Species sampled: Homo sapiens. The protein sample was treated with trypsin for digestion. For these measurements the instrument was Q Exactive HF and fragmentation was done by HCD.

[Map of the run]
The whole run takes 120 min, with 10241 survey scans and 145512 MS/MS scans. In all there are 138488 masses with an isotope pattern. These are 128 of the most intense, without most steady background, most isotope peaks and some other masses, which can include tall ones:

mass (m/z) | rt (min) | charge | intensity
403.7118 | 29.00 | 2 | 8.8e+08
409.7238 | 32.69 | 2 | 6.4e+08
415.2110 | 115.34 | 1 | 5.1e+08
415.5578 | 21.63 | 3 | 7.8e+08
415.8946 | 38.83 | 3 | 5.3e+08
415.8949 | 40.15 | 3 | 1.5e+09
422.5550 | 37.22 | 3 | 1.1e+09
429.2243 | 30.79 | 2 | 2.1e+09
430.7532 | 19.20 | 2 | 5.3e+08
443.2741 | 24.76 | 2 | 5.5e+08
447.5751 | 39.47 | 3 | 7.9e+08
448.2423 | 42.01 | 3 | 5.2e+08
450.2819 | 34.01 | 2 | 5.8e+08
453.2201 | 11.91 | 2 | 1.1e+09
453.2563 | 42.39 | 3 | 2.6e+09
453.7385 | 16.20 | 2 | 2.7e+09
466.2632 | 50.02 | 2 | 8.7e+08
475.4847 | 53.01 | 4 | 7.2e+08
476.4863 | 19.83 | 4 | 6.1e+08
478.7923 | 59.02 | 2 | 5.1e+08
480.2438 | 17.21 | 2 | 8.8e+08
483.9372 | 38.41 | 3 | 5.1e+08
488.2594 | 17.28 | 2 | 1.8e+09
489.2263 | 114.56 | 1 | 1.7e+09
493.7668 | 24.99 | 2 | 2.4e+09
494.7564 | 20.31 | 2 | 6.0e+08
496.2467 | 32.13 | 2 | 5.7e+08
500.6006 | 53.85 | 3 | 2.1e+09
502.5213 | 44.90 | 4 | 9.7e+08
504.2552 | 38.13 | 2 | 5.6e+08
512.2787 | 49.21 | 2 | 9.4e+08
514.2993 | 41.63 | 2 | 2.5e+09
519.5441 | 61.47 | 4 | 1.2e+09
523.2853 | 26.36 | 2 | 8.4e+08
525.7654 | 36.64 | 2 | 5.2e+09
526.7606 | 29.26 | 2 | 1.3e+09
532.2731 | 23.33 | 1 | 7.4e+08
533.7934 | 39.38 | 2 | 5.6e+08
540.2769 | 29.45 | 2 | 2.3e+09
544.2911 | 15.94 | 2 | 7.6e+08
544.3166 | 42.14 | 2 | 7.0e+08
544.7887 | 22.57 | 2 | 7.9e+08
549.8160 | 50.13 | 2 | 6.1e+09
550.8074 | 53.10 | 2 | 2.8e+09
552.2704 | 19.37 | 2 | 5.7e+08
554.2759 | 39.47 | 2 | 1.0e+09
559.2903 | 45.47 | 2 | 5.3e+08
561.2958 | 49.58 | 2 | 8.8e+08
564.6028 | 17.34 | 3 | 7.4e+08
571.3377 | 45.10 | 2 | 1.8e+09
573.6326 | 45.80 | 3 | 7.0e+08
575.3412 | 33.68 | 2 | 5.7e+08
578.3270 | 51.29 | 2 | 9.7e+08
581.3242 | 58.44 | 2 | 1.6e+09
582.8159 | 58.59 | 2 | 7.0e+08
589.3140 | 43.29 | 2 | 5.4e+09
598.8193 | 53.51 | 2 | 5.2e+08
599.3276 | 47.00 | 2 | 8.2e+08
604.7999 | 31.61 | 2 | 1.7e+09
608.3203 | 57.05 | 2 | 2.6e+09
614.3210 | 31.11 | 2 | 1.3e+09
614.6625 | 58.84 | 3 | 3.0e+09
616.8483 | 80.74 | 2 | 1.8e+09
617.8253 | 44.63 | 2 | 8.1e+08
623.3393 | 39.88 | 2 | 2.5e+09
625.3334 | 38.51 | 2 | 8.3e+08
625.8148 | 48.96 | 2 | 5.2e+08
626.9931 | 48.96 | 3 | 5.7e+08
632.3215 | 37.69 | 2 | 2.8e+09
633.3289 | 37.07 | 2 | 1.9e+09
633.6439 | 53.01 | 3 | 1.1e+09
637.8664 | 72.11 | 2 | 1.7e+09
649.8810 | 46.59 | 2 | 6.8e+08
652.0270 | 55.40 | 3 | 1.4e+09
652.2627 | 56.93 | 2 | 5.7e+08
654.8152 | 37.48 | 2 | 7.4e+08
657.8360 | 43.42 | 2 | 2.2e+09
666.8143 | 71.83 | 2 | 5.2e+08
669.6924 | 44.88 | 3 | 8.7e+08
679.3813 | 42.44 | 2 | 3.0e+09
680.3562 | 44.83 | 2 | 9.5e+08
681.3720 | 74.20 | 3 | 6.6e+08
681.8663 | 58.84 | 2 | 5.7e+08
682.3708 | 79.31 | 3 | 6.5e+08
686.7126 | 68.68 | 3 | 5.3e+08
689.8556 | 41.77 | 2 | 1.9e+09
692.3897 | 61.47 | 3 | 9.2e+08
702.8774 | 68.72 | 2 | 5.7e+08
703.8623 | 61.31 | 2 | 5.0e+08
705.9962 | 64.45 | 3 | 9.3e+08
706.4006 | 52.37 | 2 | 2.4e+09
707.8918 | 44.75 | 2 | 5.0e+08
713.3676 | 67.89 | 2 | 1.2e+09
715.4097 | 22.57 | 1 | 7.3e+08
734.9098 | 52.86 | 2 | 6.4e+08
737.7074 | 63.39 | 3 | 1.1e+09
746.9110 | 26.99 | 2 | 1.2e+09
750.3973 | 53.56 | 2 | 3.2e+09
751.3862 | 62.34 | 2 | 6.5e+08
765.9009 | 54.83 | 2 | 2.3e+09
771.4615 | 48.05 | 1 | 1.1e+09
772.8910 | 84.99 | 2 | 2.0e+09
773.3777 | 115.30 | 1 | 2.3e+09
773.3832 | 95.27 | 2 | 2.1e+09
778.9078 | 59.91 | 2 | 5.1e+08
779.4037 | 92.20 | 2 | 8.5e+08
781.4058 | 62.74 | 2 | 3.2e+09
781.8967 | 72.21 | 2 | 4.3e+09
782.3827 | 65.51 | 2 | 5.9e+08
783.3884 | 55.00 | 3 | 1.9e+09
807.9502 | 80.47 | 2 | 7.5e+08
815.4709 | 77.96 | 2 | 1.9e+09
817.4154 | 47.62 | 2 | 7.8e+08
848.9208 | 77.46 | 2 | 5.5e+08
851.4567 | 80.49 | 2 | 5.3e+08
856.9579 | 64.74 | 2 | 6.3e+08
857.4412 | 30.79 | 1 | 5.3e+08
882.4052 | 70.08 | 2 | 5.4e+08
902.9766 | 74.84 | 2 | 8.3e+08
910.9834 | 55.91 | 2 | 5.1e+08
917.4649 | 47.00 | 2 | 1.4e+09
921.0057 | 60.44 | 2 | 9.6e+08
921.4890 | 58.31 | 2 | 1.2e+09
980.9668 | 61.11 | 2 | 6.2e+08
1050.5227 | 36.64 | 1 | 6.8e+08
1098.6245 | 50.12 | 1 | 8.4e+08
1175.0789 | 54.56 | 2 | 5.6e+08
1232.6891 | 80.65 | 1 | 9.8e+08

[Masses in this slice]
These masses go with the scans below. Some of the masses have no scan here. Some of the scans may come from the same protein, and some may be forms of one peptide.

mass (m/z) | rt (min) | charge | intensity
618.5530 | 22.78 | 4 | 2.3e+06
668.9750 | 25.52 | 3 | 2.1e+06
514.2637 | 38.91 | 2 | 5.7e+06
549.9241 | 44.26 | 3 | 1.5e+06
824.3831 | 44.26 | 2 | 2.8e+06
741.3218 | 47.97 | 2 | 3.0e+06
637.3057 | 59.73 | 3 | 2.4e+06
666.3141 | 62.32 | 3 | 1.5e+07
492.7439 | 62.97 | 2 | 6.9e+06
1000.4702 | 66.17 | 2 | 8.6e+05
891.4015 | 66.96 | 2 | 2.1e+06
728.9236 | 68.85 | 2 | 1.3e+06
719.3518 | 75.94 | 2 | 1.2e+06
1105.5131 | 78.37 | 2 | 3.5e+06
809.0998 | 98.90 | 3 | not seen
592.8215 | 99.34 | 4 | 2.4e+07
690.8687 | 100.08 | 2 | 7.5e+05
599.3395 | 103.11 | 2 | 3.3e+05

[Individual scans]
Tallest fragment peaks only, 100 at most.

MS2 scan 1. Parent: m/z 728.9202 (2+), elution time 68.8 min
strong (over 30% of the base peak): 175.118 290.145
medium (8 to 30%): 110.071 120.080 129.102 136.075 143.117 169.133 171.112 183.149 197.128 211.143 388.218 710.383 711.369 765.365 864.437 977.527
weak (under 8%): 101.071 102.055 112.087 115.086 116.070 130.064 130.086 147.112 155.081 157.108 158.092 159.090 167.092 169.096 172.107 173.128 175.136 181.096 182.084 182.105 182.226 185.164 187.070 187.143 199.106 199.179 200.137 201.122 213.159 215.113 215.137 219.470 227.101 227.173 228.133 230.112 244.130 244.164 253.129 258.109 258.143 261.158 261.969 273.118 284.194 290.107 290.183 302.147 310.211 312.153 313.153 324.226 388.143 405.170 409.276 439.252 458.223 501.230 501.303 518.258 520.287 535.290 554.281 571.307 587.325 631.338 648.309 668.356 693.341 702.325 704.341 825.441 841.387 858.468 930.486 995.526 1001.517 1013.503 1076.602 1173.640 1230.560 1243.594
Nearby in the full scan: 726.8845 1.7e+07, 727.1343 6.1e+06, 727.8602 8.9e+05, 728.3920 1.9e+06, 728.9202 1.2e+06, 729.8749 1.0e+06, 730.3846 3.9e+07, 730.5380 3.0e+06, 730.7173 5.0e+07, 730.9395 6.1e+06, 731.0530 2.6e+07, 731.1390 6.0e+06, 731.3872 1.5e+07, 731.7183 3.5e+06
Top candidate: LGIPVIVTEQYPK [fairly confident, 90%]
Source protein: Isochorismatase domain-containing protein 1 (ISOC1, Q96CN7)
What each peak is: 101.071 -> imm Q, 102.055 -> imm E, 129.102 -> y1-H2O, 130.086 -> y1-NH3, 136.075 -> imm Y, 143.117 -> a2, 147.112 -> y1, 171.112 -> b2, 244.164 -> y2, 284.194 -> b3, 518.258 -> y4-NH3, 535.290 -> y4, 587.325 -> y10++, 765.365 -> y6, 864.437 -> y7, 977.527 -> y8, 1076.602 -> y9, 1173.640 -> y10

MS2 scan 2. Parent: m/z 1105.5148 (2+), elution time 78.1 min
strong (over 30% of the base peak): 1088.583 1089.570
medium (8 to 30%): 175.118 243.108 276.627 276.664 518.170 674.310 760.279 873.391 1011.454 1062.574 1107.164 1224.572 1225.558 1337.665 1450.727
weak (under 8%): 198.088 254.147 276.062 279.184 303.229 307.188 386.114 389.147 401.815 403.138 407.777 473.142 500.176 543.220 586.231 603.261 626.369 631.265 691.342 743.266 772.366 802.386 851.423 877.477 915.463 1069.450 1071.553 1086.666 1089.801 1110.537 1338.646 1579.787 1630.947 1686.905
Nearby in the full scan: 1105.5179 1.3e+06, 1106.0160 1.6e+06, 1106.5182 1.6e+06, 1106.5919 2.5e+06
Top candidate: [+57.0215]-GQC[+57.0215]DLELINVC[+57.0215]NENSLFK [leaning, 65%]
Source protein: Clathrin heavy chain 1 (CLTC, Q00610), if the peptide is right
What each peak is: 243.108 -> b2, 386.114 -> b3-NH3, 389.147 -> internal-C[+57.0215]DL, 403.138 -> b3, 518.170 -> b4, 743.266 -> b6-NH3, 760.279 -> b6, 851.423 -> y7, 873.391 -> b7, 1011.454 -> y8, 1110.537 -> y9, 1224.572 -> y10, 1337.665 -> y11, 1450.727 -> y12, 1579.787 -> y13

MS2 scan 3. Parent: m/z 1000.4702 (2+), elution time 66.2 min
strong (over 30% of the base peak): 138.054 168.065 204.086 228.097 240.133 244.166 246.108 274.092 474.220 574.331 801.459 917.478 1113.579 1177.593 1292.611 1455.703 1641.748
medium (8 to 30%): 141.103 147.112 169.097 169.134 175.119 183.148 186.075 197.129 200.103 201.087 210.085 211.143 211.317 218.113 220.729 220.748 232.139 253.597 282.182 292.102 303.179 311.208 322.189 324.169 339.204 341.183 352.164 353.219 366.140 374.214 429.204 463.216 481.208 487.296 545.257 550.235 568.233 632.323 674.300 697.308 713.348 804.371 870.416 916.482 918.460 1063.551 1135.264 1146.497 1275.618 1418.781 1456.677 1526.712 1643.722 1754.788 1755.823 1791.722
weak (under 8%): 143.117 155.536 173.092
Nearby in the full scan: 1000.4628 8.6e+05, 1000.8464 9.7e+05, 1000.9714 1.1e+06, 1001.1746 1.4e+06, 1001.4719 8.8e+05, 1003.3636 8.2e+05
Top candidate: [+57.0215]-TSIDAYDNFDNISLAQR [leaning, 75%]
Source protein: Clathrin heavy chain 1 (CLTC, Q00610), if the peptide is right
What each peak is: 175.119 -> y1, 218.113 -> a2, 228.097 -> b2-H2O, 246.108 -> b2, 303.179 -> y2, 341.183 -> b3-H2O, 374.214 -> y3, 463.216 -> internal-IDAY, 474.220 -> b4, 487.296 -> y4, 545.257 -> b5, 574.331 -> y5, 801.459 -> y7, 916.482 -> y8, 1063.551 -> y9, 1177.593 -> y10, 1292.611 -> y11, 1526.712 -> y13, 1641.748 -> y14

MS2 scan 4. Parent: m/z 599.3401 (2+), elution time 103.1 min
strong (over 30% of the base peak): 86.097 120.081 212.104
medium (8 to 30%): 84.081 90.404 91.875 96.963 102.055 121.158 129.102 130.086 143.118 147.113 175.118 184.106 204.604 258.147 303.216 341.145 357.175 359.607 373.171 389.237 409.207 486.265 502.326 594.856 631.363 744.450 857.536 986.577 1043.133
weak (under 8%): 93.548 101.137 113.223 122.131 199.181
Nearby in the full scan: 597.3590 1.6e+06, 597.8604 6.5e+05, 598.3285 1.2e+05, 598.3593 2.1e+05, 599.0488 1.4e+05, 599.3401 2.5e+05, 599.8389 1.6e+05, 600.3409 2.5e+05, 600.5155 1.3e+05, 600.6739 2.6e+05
Top candidate: PNELIELLEK [confident, 99%]
Source protein: Clathrin heavy chain 1 (CLTC, Q00610) (or a close relative)
What each peak is: 84.081 -> imm K-NH3, 86.097 -> imm L/I, 102.055 -> imm E, 129.102 -> y1-H2O, 130.086 -> y1-NH3, 147.113 -> y1, 184.106 -> a2, 212.104 -> b2, 258.147 -> y2-H2O, 341.145 -> b3, 357.175 -> internal-NEL, 389.237 -> y3, 502.326 -> y4, 631.363 -> y5, 744.450 -> y6, 857.536 -> y7, 986.577 -> y8

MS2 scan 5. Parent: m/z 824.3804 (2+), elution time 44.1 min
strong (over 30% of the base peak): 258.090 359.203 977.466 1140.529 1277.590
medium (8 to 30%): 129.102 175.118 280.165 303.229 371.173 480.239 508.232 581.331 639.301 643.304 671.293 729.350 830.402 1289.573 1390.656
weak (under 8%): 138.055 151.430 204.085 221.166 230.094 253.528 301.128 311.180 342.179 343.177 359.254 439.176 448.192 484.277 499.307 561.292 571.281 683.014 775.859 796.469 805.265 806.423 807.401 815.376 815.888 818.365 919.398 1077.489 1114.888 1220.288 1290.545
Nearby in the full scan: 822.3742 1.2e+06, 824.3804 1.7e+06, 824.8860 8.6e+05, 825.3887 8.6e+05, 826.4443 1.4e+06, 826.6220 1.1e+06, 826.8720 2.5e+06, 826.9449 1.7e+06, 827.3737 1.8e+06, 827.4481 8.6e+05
Top candidate: PC[+57.0215]IHYFTGTPDPSR [confident, 99%]
Source protein: Secernin-1 (SCRN1, Q12765)
What each peak is: 175.118 -> y1, 230.094 -> a2, 258.090 -> b2, 301.128 -> internal-HY, 342.179 -> y3-NH3, 343.177 -> a3, 359.203 -> y3, 371.173 -> b3, 480.239 -> y9-H2O++, 508.232 -> b4, 571.281 -> y5, 639.301 -> y11++, 643.304 -> a5, 671.293 -> b5, 729.350 -> y7, 775.859 -> y13++, 815.376 -> p-H2O++, 818.365 -> b6, 830.402 -> y8, 919.398 -> b7, 977.466 -> y9, 1077.489 -> b9, 1140.529 -> y10, 1277.590 -> y11, 1289.573 -> b11, 1390.656 -> y12

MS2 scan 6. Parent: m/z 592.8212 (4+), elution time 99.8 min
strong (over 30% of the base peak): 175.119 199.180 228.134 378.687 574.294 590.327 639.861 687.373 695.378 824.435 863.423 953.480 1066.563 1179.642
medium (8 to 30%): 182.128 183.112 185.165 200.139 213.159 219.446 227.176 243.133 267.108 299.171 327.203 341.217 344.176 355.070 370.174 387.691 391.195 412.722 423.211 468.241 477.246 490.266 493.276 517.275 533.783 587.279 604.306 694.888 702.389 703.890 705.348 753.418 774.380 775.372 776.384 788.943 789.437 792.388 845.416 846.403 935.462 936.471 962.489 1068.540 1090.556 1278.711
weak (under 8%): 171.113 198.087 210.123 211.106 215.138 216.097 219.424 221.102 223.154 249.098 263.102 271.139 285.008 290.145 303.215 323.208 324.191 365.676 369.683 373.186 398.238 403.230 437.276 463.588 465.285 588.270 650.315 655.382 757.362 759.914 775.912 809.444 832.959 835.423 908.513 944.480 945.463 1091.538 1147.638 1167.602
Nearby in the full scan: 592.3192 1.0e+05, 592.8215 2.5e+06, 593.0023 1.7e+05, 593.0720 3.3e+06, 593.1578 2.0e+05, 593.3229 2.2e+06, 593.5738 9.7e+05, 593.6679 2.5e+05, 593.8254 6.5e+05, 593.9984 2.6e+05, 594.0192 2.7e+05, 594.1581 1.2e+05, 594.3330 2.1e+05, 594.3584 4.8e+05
Top candidate: KFDVNTSAVQVLIEHIGNLDR [confident, 99%]
Source protein: Clathrin heavy chain 1 (CLTC, Q00610)
What each peak is: 171.113 -> internal-AV, 175.119 -> y1, 185.165 -> internal-VL-CO, 198.087 -> internal-NT-H2O, 199.180 -> internal-LI-CO, 200.139 -> internal-VQ-CO, 213.159 -> internal-VL, 215.138 -> internal-IE-CO, 216.097 -> internal-NT, 227.176 -> internal-LI, 228.134 -> internal-VQ, 243.133 -> internal-IE, 249.098 -> internal-EH-H2O, 263.102 -> internal-FD, 267.108 -> internal-EH, 290.145 -> y2, 299.171 -> internal-AVQ, 327.203 -> internal-VQV, 341.217 -> internal-QVL, 344.176 -> b6-H2O++, 373.186 -> b3-H2O, 387.691 -> b7-H2O++, 391.195 -> b3, 398.238 -> internal-AVQV, 403.230 -> y3, 412.722 -> y7++, 423.211 -> b8-H2O++, 468.241 -> y8-H2O++, 477.246 -> y8++, 490.266 -> b4, 493.276 -> internal-LIEH, 517.275 -> y4, 533.783 -> y9++, 574.294 -> y5, 587.279 -> b5-NH3, 590.327 -> y10++, 604.306 -> b5, 639.861 -> y11++, 687.373 -> y6, 694.888 -> y12-H2O++, 695.378 -> y12-NH3++, 703.890 -> y12++, 705.348 -> b6, 753.418 -> y13++, 774.380 -> b7-H2O, 775.372 -> b7-NH3, 788.943 -> y14++, 792.388 -> b7, 824.435 -> y7, 835.423 -> a8, 845.416 -> b8-H2O, 846.403 -> b8-NH3, 863.423 -> b8, 935.462 -> y8-H2O, 936.471 -> y8-H2O M+1, 944.480 -> b9-H2O, 945.463 -> b9-NH3, 953.480 -> y8, 962.489 -> b9, 1066.563 -> y9, 1090.556 -> b10, 1179.642 -> y10, 1278.711 -> y11

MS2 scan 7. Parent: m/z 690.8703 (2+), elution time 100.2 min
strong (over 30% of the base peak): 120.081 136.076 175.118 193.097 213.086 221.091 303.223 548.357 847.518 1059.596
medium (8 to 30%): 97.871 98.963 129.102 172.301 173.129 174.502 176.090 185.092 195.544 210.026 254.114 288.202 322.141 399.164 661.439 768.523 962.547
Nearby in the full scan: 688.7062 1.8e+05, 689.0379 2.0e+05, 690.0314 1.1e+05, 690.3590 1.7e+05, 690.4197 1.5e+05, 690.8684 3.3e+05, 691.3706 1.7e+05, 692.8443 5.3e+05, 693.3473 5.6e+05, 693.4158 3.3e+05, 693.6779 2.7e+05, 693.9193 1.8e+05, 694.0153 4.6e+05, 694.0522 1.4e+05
Top candidate: GYTPDWIFLLR [confident, 99%]
Source protein: Clathrin heavy chain 1 (CLTC, Q00610) (or a close relative)
What each peak is: 120.081 -> imm F, 136.076 -> imm Y, 175.118 -> y1, 185.092 -> internal-PD-CO, 193.097 -> a2, 213.086 -> internal-PD, 221.091 -> b2, 288.202 -> y2, 322.141 -> b3, 399.164 -> internal-PDW, 548.357 -> y4, 661.439 -> y5, 847.518 -> y6, 962.547 -> y7, 1059.596 -> y8

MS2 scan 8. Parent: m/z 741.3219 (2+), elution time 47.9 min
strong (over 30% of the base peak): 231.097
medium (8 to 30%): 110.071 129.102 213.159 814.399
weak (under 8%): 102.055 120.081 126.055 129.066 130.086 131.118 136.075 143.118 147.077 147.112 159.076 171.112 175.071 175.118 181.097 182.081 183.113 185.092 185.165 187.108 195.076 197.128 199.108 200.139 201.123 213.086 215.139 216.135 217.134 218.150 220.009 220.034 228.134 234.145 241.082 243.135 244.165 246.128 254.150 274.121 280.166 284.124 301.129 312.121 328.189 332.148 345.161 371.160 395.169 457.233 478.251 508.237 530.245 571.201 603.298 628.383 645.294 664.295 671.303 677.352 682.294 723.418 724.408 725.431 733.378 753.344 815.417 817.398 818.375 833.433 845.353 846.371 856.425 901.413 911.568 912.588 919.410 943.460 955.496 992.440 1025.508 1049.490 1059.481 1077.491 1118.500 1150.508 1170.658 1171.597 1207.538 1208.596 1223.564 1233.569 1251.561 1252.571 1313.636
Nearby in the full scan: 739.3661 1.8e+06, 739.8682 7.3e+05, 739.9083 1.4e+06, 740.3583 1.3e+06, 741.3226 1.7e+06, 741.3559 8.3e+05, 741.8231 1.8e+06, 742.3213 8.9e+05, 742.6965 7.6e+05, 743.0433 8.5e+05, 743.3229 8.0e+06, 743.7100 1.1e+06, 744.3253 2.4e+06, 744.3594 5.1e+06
Top candidate: SSPC[+57.0215]IHYFTGTPD [confident, 98%]
Source protein: Secernin-1 (SCRN1, Q12765)
What each peak is: 110.071 -> imm H, 120.081 -> imm F, 136.075 -> imm Y, 147.077 -> a2, 175.071 -> b2, 213.086 -> y2-H2O, 231.097 -> y2, 332.148 -> y3, 371.160 -> y4-H2O, 508.237 -> internal-PC[+57.0215]IH, 645.294 -> y11-H2O++, 664.295 -> b6-H2O, 671.303 -> internal-PC[+57.0215]IHY, 682.294 -> b6, 845.353 -> b7, 919.410 -> y8-H2O, 992.440 -> b8, 1150.508 -> b10, 1251.561 -> b11, 1252.571 -> b11 M+1

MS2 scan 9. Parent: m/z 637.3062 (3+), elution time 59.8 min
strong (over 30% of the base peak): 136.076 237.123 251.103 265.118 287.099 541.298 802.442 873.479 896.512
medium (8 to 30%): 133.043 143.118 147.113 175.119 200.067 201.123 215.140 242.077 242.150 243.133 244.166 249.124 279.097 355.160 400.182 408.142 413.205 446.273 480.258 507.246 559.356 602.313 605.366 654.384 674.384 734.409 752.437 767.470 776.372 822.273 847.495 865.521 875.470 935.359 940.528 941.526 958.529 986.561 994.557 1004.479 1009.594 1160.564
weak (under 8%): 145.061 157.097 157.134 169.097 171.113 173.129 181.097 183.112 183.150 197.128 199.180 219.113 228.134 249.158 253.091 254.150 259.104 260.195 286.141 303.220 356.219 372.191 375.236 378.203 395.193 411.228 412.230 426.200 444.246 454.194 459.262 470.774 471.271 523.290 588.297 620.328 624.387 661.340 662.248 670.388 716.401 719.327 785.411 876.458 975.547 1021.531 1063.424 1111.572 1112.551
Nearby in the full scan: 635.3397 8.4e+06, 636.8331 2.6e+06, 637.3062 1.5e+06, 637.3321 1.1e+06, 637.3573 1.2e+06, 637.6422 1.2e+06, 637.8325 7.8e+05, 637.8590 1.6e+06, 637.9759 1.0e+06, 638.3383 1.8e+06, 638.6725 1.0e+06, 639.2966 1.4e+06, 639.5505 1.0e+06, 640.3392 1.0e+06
Top candidate: KDC[+57.0215]EEC[+57.0215]IQLEPTFIK [fairly confident, 90%]
Source protein: Stress-induced-phosphoprotein 1 (STIP1, P31948)
What each peak is: 133.043 -> imm C(cam), 147.113 -> y1, 260.195 -> y2, 605.366 -> y5, 662.248 -> b5, 716.401 -> y6-H2O, 734.409 -> y6, 822.273 -> b6, 847.495 -> y7, 935.359 -> b7, 958.529 -> y8-NH3, 975.547 -> y8, 1063.424 -> b8

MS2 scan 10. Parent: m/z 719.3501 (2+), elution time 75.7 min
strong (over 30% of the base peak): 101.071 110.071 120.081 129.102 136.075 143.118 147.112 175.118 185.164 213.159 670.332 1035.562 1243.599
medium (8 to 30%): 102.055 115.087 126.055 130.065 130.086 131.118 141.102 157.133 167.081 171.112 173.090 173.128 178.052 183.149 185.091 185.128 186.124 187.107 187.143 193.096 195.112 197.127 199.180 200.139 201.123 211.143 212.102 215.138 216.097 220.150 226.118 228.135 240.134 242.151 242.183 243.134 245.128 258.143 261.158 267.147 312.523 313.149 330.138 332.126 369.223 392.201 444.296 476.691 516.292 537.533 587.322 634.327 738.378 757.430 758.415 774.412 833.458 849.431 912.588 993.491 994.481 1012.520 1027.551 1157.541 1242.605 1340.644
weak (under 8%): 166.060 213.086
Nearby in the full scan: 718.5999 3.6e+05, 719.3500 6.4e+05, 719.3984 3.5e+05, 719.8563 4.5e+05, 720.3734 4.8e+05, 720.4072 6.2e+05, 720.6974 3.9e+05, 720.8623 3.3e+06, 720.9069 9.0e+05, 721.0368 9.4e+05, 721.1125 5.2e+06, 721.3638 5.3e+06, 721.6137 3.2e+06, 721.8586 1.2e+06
Top candidate: PPSYC[+57.0215]FVAFPPR [confident, 99%]
Source protein: Secernin-1 (SCRN1, Q12765)
What each peak is: 120.081 -> imm F, 136.075 -> imm Y, 175.118 -> y1, 195.112 -> b2, 369.223 -> y3, 516.292 -> y4, 587.322 -> y5, 833.458 -> y7, 993.491 -> y8, 1243.599 -> y10, 1340.644 -> y11

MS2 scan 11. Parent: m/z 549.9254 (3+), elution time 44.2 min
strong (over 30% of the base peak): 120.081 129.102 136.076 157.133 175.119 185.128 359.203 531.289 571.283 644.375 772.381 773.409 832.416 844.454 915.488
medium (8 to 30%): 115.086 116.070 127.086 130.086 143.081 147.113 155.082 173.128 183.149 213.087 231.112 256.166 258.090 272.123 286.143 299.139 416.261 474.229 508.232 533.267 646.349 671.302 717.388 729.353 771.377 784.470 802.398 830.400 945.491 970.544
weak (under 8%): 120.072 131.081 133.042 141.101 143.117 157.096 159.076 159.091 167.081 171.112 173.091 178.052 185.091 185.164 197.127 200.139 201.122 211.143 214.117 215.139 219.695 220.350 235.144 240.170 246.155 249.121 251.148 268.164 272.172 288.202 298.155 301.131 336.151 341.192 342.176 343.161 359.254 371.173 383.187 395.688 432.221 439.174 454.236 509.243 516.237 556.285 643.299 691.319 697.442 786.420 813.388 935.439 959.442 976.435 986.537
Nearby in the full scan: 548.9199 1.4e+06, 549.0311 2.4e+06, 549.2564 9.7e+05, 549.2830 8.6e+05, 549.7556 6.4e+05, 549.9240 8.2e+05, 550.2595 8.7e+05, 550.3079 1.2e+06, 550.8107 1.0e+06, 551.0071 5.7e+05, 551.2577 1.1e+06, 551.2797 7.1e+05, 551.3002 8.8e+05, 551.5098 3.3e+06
Same neutral mass as scan 5, in a different charge state and at about the same time. Shared peaks include scan 5's b3, b4, b5, y1, y3, y5, y7 and y8.
Top candidate: PC[+57.0215]IHYFTGTPDPSR [confident, 99%]
Source protein: Secernin-1 (SCRN1, Q12765)
What each peak is: 120.081 -> imm F, 133.042 -> imm C(cam), 136.076 -> imm Y, 175.119 -> y1, 258.090 -> b2, 286.143 -> y5++, 336.151 -> b5++, 341.192 -> y3-H2O, 342.176 -> y3-NH3, 359.203 -> y3, 371.173 -> b3, 474.229 -> y4, 508.232 -> b4, 571.283 -> y5, 643.299 -> a5, 671.302 -> b5, 729.353 -> y7, 830.400 -> y8, 976.435 -> b8

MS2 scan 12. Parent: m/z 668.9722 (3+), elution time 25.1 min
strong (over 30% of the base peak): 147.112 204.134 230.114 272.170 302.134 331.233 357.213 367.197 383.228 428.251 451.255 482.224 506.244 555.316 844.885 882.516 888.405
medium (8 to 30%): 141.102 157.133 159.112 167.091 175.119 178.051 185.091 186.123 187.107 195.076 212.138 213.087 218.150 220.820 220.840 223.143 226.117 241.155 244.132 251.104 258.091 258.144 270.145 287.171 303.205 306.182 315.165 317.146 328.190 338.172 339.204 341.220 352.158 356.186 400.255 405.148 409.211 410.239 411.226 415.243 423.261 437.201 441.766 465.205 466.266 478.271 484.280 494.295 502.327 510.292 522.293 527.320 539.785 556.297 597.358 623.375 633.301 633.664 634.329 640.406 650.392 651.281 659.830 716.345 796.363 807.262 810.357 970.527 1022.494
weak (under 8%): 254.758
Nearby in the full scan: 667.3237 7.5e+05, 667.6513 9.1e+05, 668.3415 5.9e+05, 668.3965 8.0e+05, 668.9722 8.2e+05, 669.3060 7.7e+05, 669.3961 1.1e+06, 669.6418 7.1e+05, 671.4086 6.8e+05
Top candidate: TQSPC[+57.0215]FGDDDPAK[+57.0215]KEPR [doubtful, 15%]; or TQSPC[+57.0215]FGDDDPAKK[+57.0215]EPR [doubtful, 15%]; or TQSPC[+57.0215]FGDDDPAKKE[+57.0215]PR [doubtful, 5%]
Same sequence; the site is what is uncertain.
Source protein: Secernin-1 (SCRN1, Q12765), if the peptide is right
What each peak is under the best match: 175.119 -> y1, 213.087 -> b2-NH3, 230.114 -> b2, 272.170 -> y2, 317.146 -> b3, 441.766 -> y7++, 716.345 -> y12++, 796.363 -> y13++, 844.885 -> y14++, 882.516 -> y7, 888.405 -> y15++

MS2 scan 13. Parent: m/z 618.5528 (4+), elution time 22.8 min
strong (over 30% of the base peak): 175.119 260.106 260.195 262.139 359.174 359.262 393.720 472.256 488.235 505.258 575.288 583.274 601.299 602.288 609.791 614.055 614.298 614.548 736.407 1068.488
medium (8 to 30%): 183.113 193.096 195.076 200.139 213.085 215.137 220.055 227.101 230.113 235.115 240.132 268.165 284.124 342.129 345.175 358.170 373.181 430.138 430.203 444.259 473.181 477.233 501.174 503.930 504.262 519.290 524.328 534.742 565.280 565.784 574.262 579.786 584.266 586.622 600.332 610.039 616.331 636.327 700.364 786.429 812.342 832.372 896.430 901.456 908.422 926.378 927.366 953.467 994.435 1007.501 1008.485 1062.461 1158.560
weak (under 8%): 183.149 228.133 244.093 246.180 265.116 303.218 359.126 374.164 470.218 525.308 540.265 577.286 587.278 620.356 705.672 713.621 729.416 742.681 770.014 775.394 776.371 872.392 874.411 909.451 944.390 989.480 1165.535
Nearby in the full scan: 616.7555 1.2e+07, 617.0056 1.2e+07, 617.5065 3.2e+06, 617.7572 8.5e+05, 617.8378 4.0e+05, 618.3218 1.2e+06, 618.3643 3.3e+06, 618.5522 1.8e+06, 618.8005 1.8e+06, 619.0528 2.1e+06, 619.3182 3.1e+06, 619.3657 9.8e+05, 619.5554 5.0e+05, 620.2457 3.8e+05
Top candidate: QVEKNDDDQKIEQDGIKPEDK [confident, 99%]
Source protein: Neuromodulin (GAP43, P17677)
What each peak is: 200.139 -> a2, 228.133 -> b2, 262.139 -> y2, 342.129 -> internal-PED, 358.170 -> internal-KND, 393.720 -> y7++, 470.218 -> y4-H2O, 488.235 -> y4, 579.786 -> y10++, 586.622 -> y15+++, 614.055 -> p-H2O++++, 614.298 -> p-NH3++++, 614.548 -> p-NH3++++ M+1, 616.331 -> y5, 636.327 -> y11++, 700.364 -> y12++, 705.672 -> y18+++, 729.416 -> y6, 786.429 -> y7, 812.342 -> b7-NH3, 901.456 -> y8, 926.378 -> b8-H2O, 927.366 -> b8-NH3, 944.390 -> b8, 1158.560 -> y10

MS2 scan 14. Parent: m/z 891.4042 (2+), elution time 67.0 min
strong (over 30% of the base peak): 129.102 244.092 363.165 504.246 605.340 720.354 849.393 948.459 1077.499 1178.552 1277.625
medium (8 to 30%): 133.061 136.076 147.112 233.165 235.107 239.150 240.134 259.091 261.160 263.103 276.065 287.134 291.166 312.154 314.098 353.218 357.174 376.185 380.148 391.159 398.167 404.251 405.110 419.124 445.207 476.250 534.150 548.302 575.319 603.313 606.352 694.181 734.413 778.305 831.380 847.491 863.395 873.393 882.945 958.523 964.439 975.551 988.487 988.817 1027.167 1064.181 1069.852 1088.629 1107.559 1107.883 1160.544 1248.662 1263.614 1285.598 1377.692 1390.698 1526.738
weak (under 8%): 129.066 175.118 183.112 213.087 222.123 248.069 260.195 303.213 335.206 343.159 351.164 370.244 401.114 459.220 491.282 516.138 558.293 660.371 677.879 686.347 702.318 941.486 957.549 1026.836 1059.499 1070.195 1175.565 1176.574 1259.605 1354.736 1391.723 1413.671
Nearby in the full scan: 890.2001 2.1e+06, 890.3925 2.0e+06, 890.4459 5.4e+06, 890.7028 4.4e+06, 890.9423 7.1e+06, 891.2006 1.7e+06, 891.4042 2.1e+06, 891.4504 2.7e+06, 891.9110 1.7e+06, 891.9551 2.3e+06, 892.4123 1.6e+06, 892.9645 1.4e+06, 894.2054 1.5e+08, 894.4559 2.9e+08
Compared with scan 9, the neutral mass is about 128.10 Da lighter. The peaks in common include that scan's y1, y2, y6, y7 and y8. Shifted by that mass: that scan's b5 to 534.150 (b4 here), b6 to 694.181 (b5 here).
Top candidate: DC[+57.0215]EEC[+57.0215]IQLEPTFIK [confident, 99%]
Source protein: Stress-induced-phosphoprotein 1 (STIP1, P31948)
What each peak is: 129.102 -> y1-H2O, 147.112 -> y1, 248.069 -> a2, 260.195 -> y2, 276.065 -> b2, 405.110 -> b3, 491.282 -> y4-NH3, 516.138 -> b4-H2O, 534.150 -> b4, 694.181 -> b5, 734.413 -> y6, 847.491 -> y7, 957.549 -> y8-H2O, 958.523 -> y8-NH3, 975.551 -> y8, 1088.629 -> y9, 1248.662 -> y10, 1377.692 -> y11

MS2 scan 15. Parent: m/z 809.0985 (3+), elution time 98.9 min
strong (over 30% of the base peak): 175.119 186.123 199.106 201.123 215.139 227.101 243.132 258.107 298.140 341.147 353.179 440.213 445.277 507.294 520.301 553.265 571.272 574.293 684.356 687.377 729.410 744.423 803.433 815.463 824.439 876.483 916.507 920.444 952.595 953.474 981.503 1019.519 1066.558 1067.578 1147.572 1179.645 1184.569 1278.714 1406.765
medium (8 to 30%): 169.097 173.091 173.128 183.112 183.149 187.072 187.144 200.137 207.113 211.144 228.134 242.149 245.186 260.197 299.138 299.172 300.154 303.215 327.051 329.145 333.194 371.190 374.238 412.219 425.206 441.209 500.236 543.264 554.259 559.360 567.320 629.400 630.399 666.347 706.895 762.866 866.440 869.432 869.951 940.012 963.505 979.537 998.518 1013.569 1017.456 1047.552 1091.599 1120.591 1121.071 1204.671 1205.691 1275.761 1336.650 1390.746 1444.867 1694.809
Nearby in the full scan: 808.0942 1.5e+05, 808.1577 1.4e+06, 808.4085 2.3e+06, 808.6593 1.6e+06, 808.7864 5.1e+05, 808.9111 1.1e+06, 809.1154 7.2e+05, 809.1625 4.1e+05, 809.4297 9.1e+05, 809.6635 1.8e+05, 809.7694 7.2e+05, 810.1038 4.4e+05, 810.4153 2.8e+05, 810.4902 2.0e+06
Compared with scan 6, the neutral mass is about 57.02 Da heavier. The peaks in common include scan 6's y1, y5, y6, y7, y8, y9, y10 and y11. Moved by the same mass: that scan's b8 to 920.444, b9 to 1019.519, b10 to 1147.572.
Top candidate: [+57.0215]-KFDVNTSAVQVLIEHIGNLDR [tentative, 50%]; or K[+57.0215]FDVNTSAVQVLIEHIGNLDR [doubtful, 35%]
Same sequence; the site is what is uncertain.
Source protein: Clathrin heavy chain 1 (CLTC, Q00610)
What each peak is under the best match: 175.119 -> y1, 186.123 -> b1, 299.172 -> internal-AVQ, 329.145 -> internal-DVN, 333.194 -> b2, 425.206 -> b7++, 574.293 -> y5, 687.377 -> y6, 744.423 -> y13-H2O++, 803.433 -> p-NH3+++, 824.439 -> y7, 869.951 -> b15++, 920.444 -> b8, 940.012 -> y17++, 953.474 -> y8, 1019.519 -> b9, 1066.558 -> y9, 1120.591 -> y20++, 1147.572 -> b10, 1179.645 -> y10, 1278.714 -> y11, 1406.765 -> y12

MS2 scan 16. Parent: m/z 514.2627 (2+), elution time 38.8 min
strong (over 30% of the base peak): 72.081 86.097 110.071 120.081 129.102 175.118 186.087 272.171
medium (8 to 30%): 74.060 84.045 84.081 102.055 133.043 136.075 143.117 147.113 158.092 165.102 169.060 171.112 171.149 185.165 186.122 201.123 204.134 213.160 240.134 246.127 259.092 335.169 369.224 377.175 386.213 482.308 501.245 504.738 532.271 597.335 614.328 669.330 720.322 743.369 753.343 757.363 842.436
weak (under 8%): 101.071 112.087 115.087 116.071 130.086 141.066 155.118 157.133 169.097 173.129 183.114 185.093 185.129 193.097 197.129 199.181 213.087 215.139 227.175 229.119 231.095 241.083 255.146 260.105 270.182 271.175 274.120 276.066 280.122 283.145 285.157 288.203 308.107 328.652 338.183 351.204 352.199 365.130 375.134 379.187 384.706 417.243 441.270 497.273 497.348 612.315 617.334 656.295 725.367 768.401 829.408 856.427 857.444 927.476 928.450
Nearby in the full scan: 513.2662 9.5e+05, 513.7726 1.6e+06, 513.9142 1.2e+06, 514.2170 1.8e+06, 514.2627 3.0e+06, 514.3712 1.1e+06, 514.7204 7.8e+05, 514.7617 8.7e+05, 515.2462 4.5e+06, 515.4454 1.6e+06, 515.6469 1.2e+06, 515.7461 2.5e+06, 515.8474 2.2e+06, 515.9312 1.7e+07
Top candidate: ANVELYYR [confident, 99%]
Source protein: Clathrin heavy chain 1 (CLTC, Q00610)
What each peak is: 72.081 -> imm V, 84.045 -> imm E-H2O, 86.097 -> imm L/I, 102.055 -> imm E, 112.087 -> imm R-NH3, 136.075 -> imm Y, 158.092 -> a2, 169.060 -> b2-NH3, 175.118 -> y1, 186.087 -> b2, 285.157 -> b3, 338.183 -> y2, 501.245 -> y3, 614.328 -> y4, 725.367 -> y5-H2O, 743.369 -> y5, 842.436 -> y6

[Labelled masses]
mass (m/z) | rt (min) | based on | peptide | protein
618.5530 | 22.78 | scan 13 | QVEKNDDDQKIEQDGIKPEDK | GAP43
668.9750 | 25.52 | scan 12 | TQSPC[+57.0215]FGDDDPAK[+57.0215]KEPR (only a guess) | SCRN1, if the peptide is right
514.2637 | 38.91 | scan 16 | ANVELYYR | CLTC
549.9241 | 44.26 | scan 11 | PC[+57.0215]IHYFTGTPDPSR | SCRN1
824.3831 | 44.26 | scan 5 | PC[+57.0215]IHYFTGTPDPSR | SCRN1
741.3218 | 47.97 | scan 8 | SSPC[+57.0215]IHYFTGTPD | SCRN1
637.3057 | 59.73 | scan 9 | KDC[+57.0215]EEC[+57.0215]IQLEPTFIK | STIP1
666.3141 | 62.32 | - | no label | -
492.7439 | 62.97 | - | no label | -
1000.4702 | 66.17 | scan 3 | [+57.0215]-TSIDAYDNFDNISLAQR (uncertain) | CLTC, if the peptide is right
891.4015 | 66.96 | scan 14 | DC[+57.0215]EEC[+57.0215]IQLEPTFIK | STIP1
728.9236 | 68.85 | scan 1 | LGIPVIVTEQYPK | ISOC1
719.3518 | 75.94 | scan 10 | PPSYC[+57.0215]FVAFPPR | SCRN1
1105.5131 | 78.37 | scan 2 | [+57.0215]-GQC[+57.0215]DLELINVC[+57.0215]NENSLFK (uncertain) | CLTC, if the peptide is right
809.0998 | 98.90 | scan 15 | [+57.0215]-KFDVNTSAVQVLIEHIGNLDR (site uncertain) | CLTC
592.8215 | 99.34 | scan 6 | KFDVNTSAVQVLIEHIGNLDR | CLTC
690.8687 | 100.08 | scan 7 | GYTPDWIFLLR | CLTC (or a close relative)
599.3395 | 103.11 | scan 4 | PNELIELLEK | CLTC (or a close relative)

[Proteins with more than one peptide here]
- Scans 4, 6, 7, 15 and 16: 4 peptides of Clathrin heavy chain 1 (CLTC, Q00610). These scans cover residues 509-519, 1001-1010, 1074-1094 and 1399-1406 of its 1675 residues. 2 of the peptides could also come from a close relative. Scans 2 and 3 may belong here too.
- Scans 5, 8, 10 and 11: 3 peptides of Secernin-1 (SCRN1, Q12765). These scans cover residues 5-16 and 287-302 of its 414 residues. Scan 12 may belong here too.
- Scans 9 and 14: 2 peptides of Stress-induced-phosphoprotein 1 (STIP1, P31948). These scans cover residues 415-429 of its 543 residues.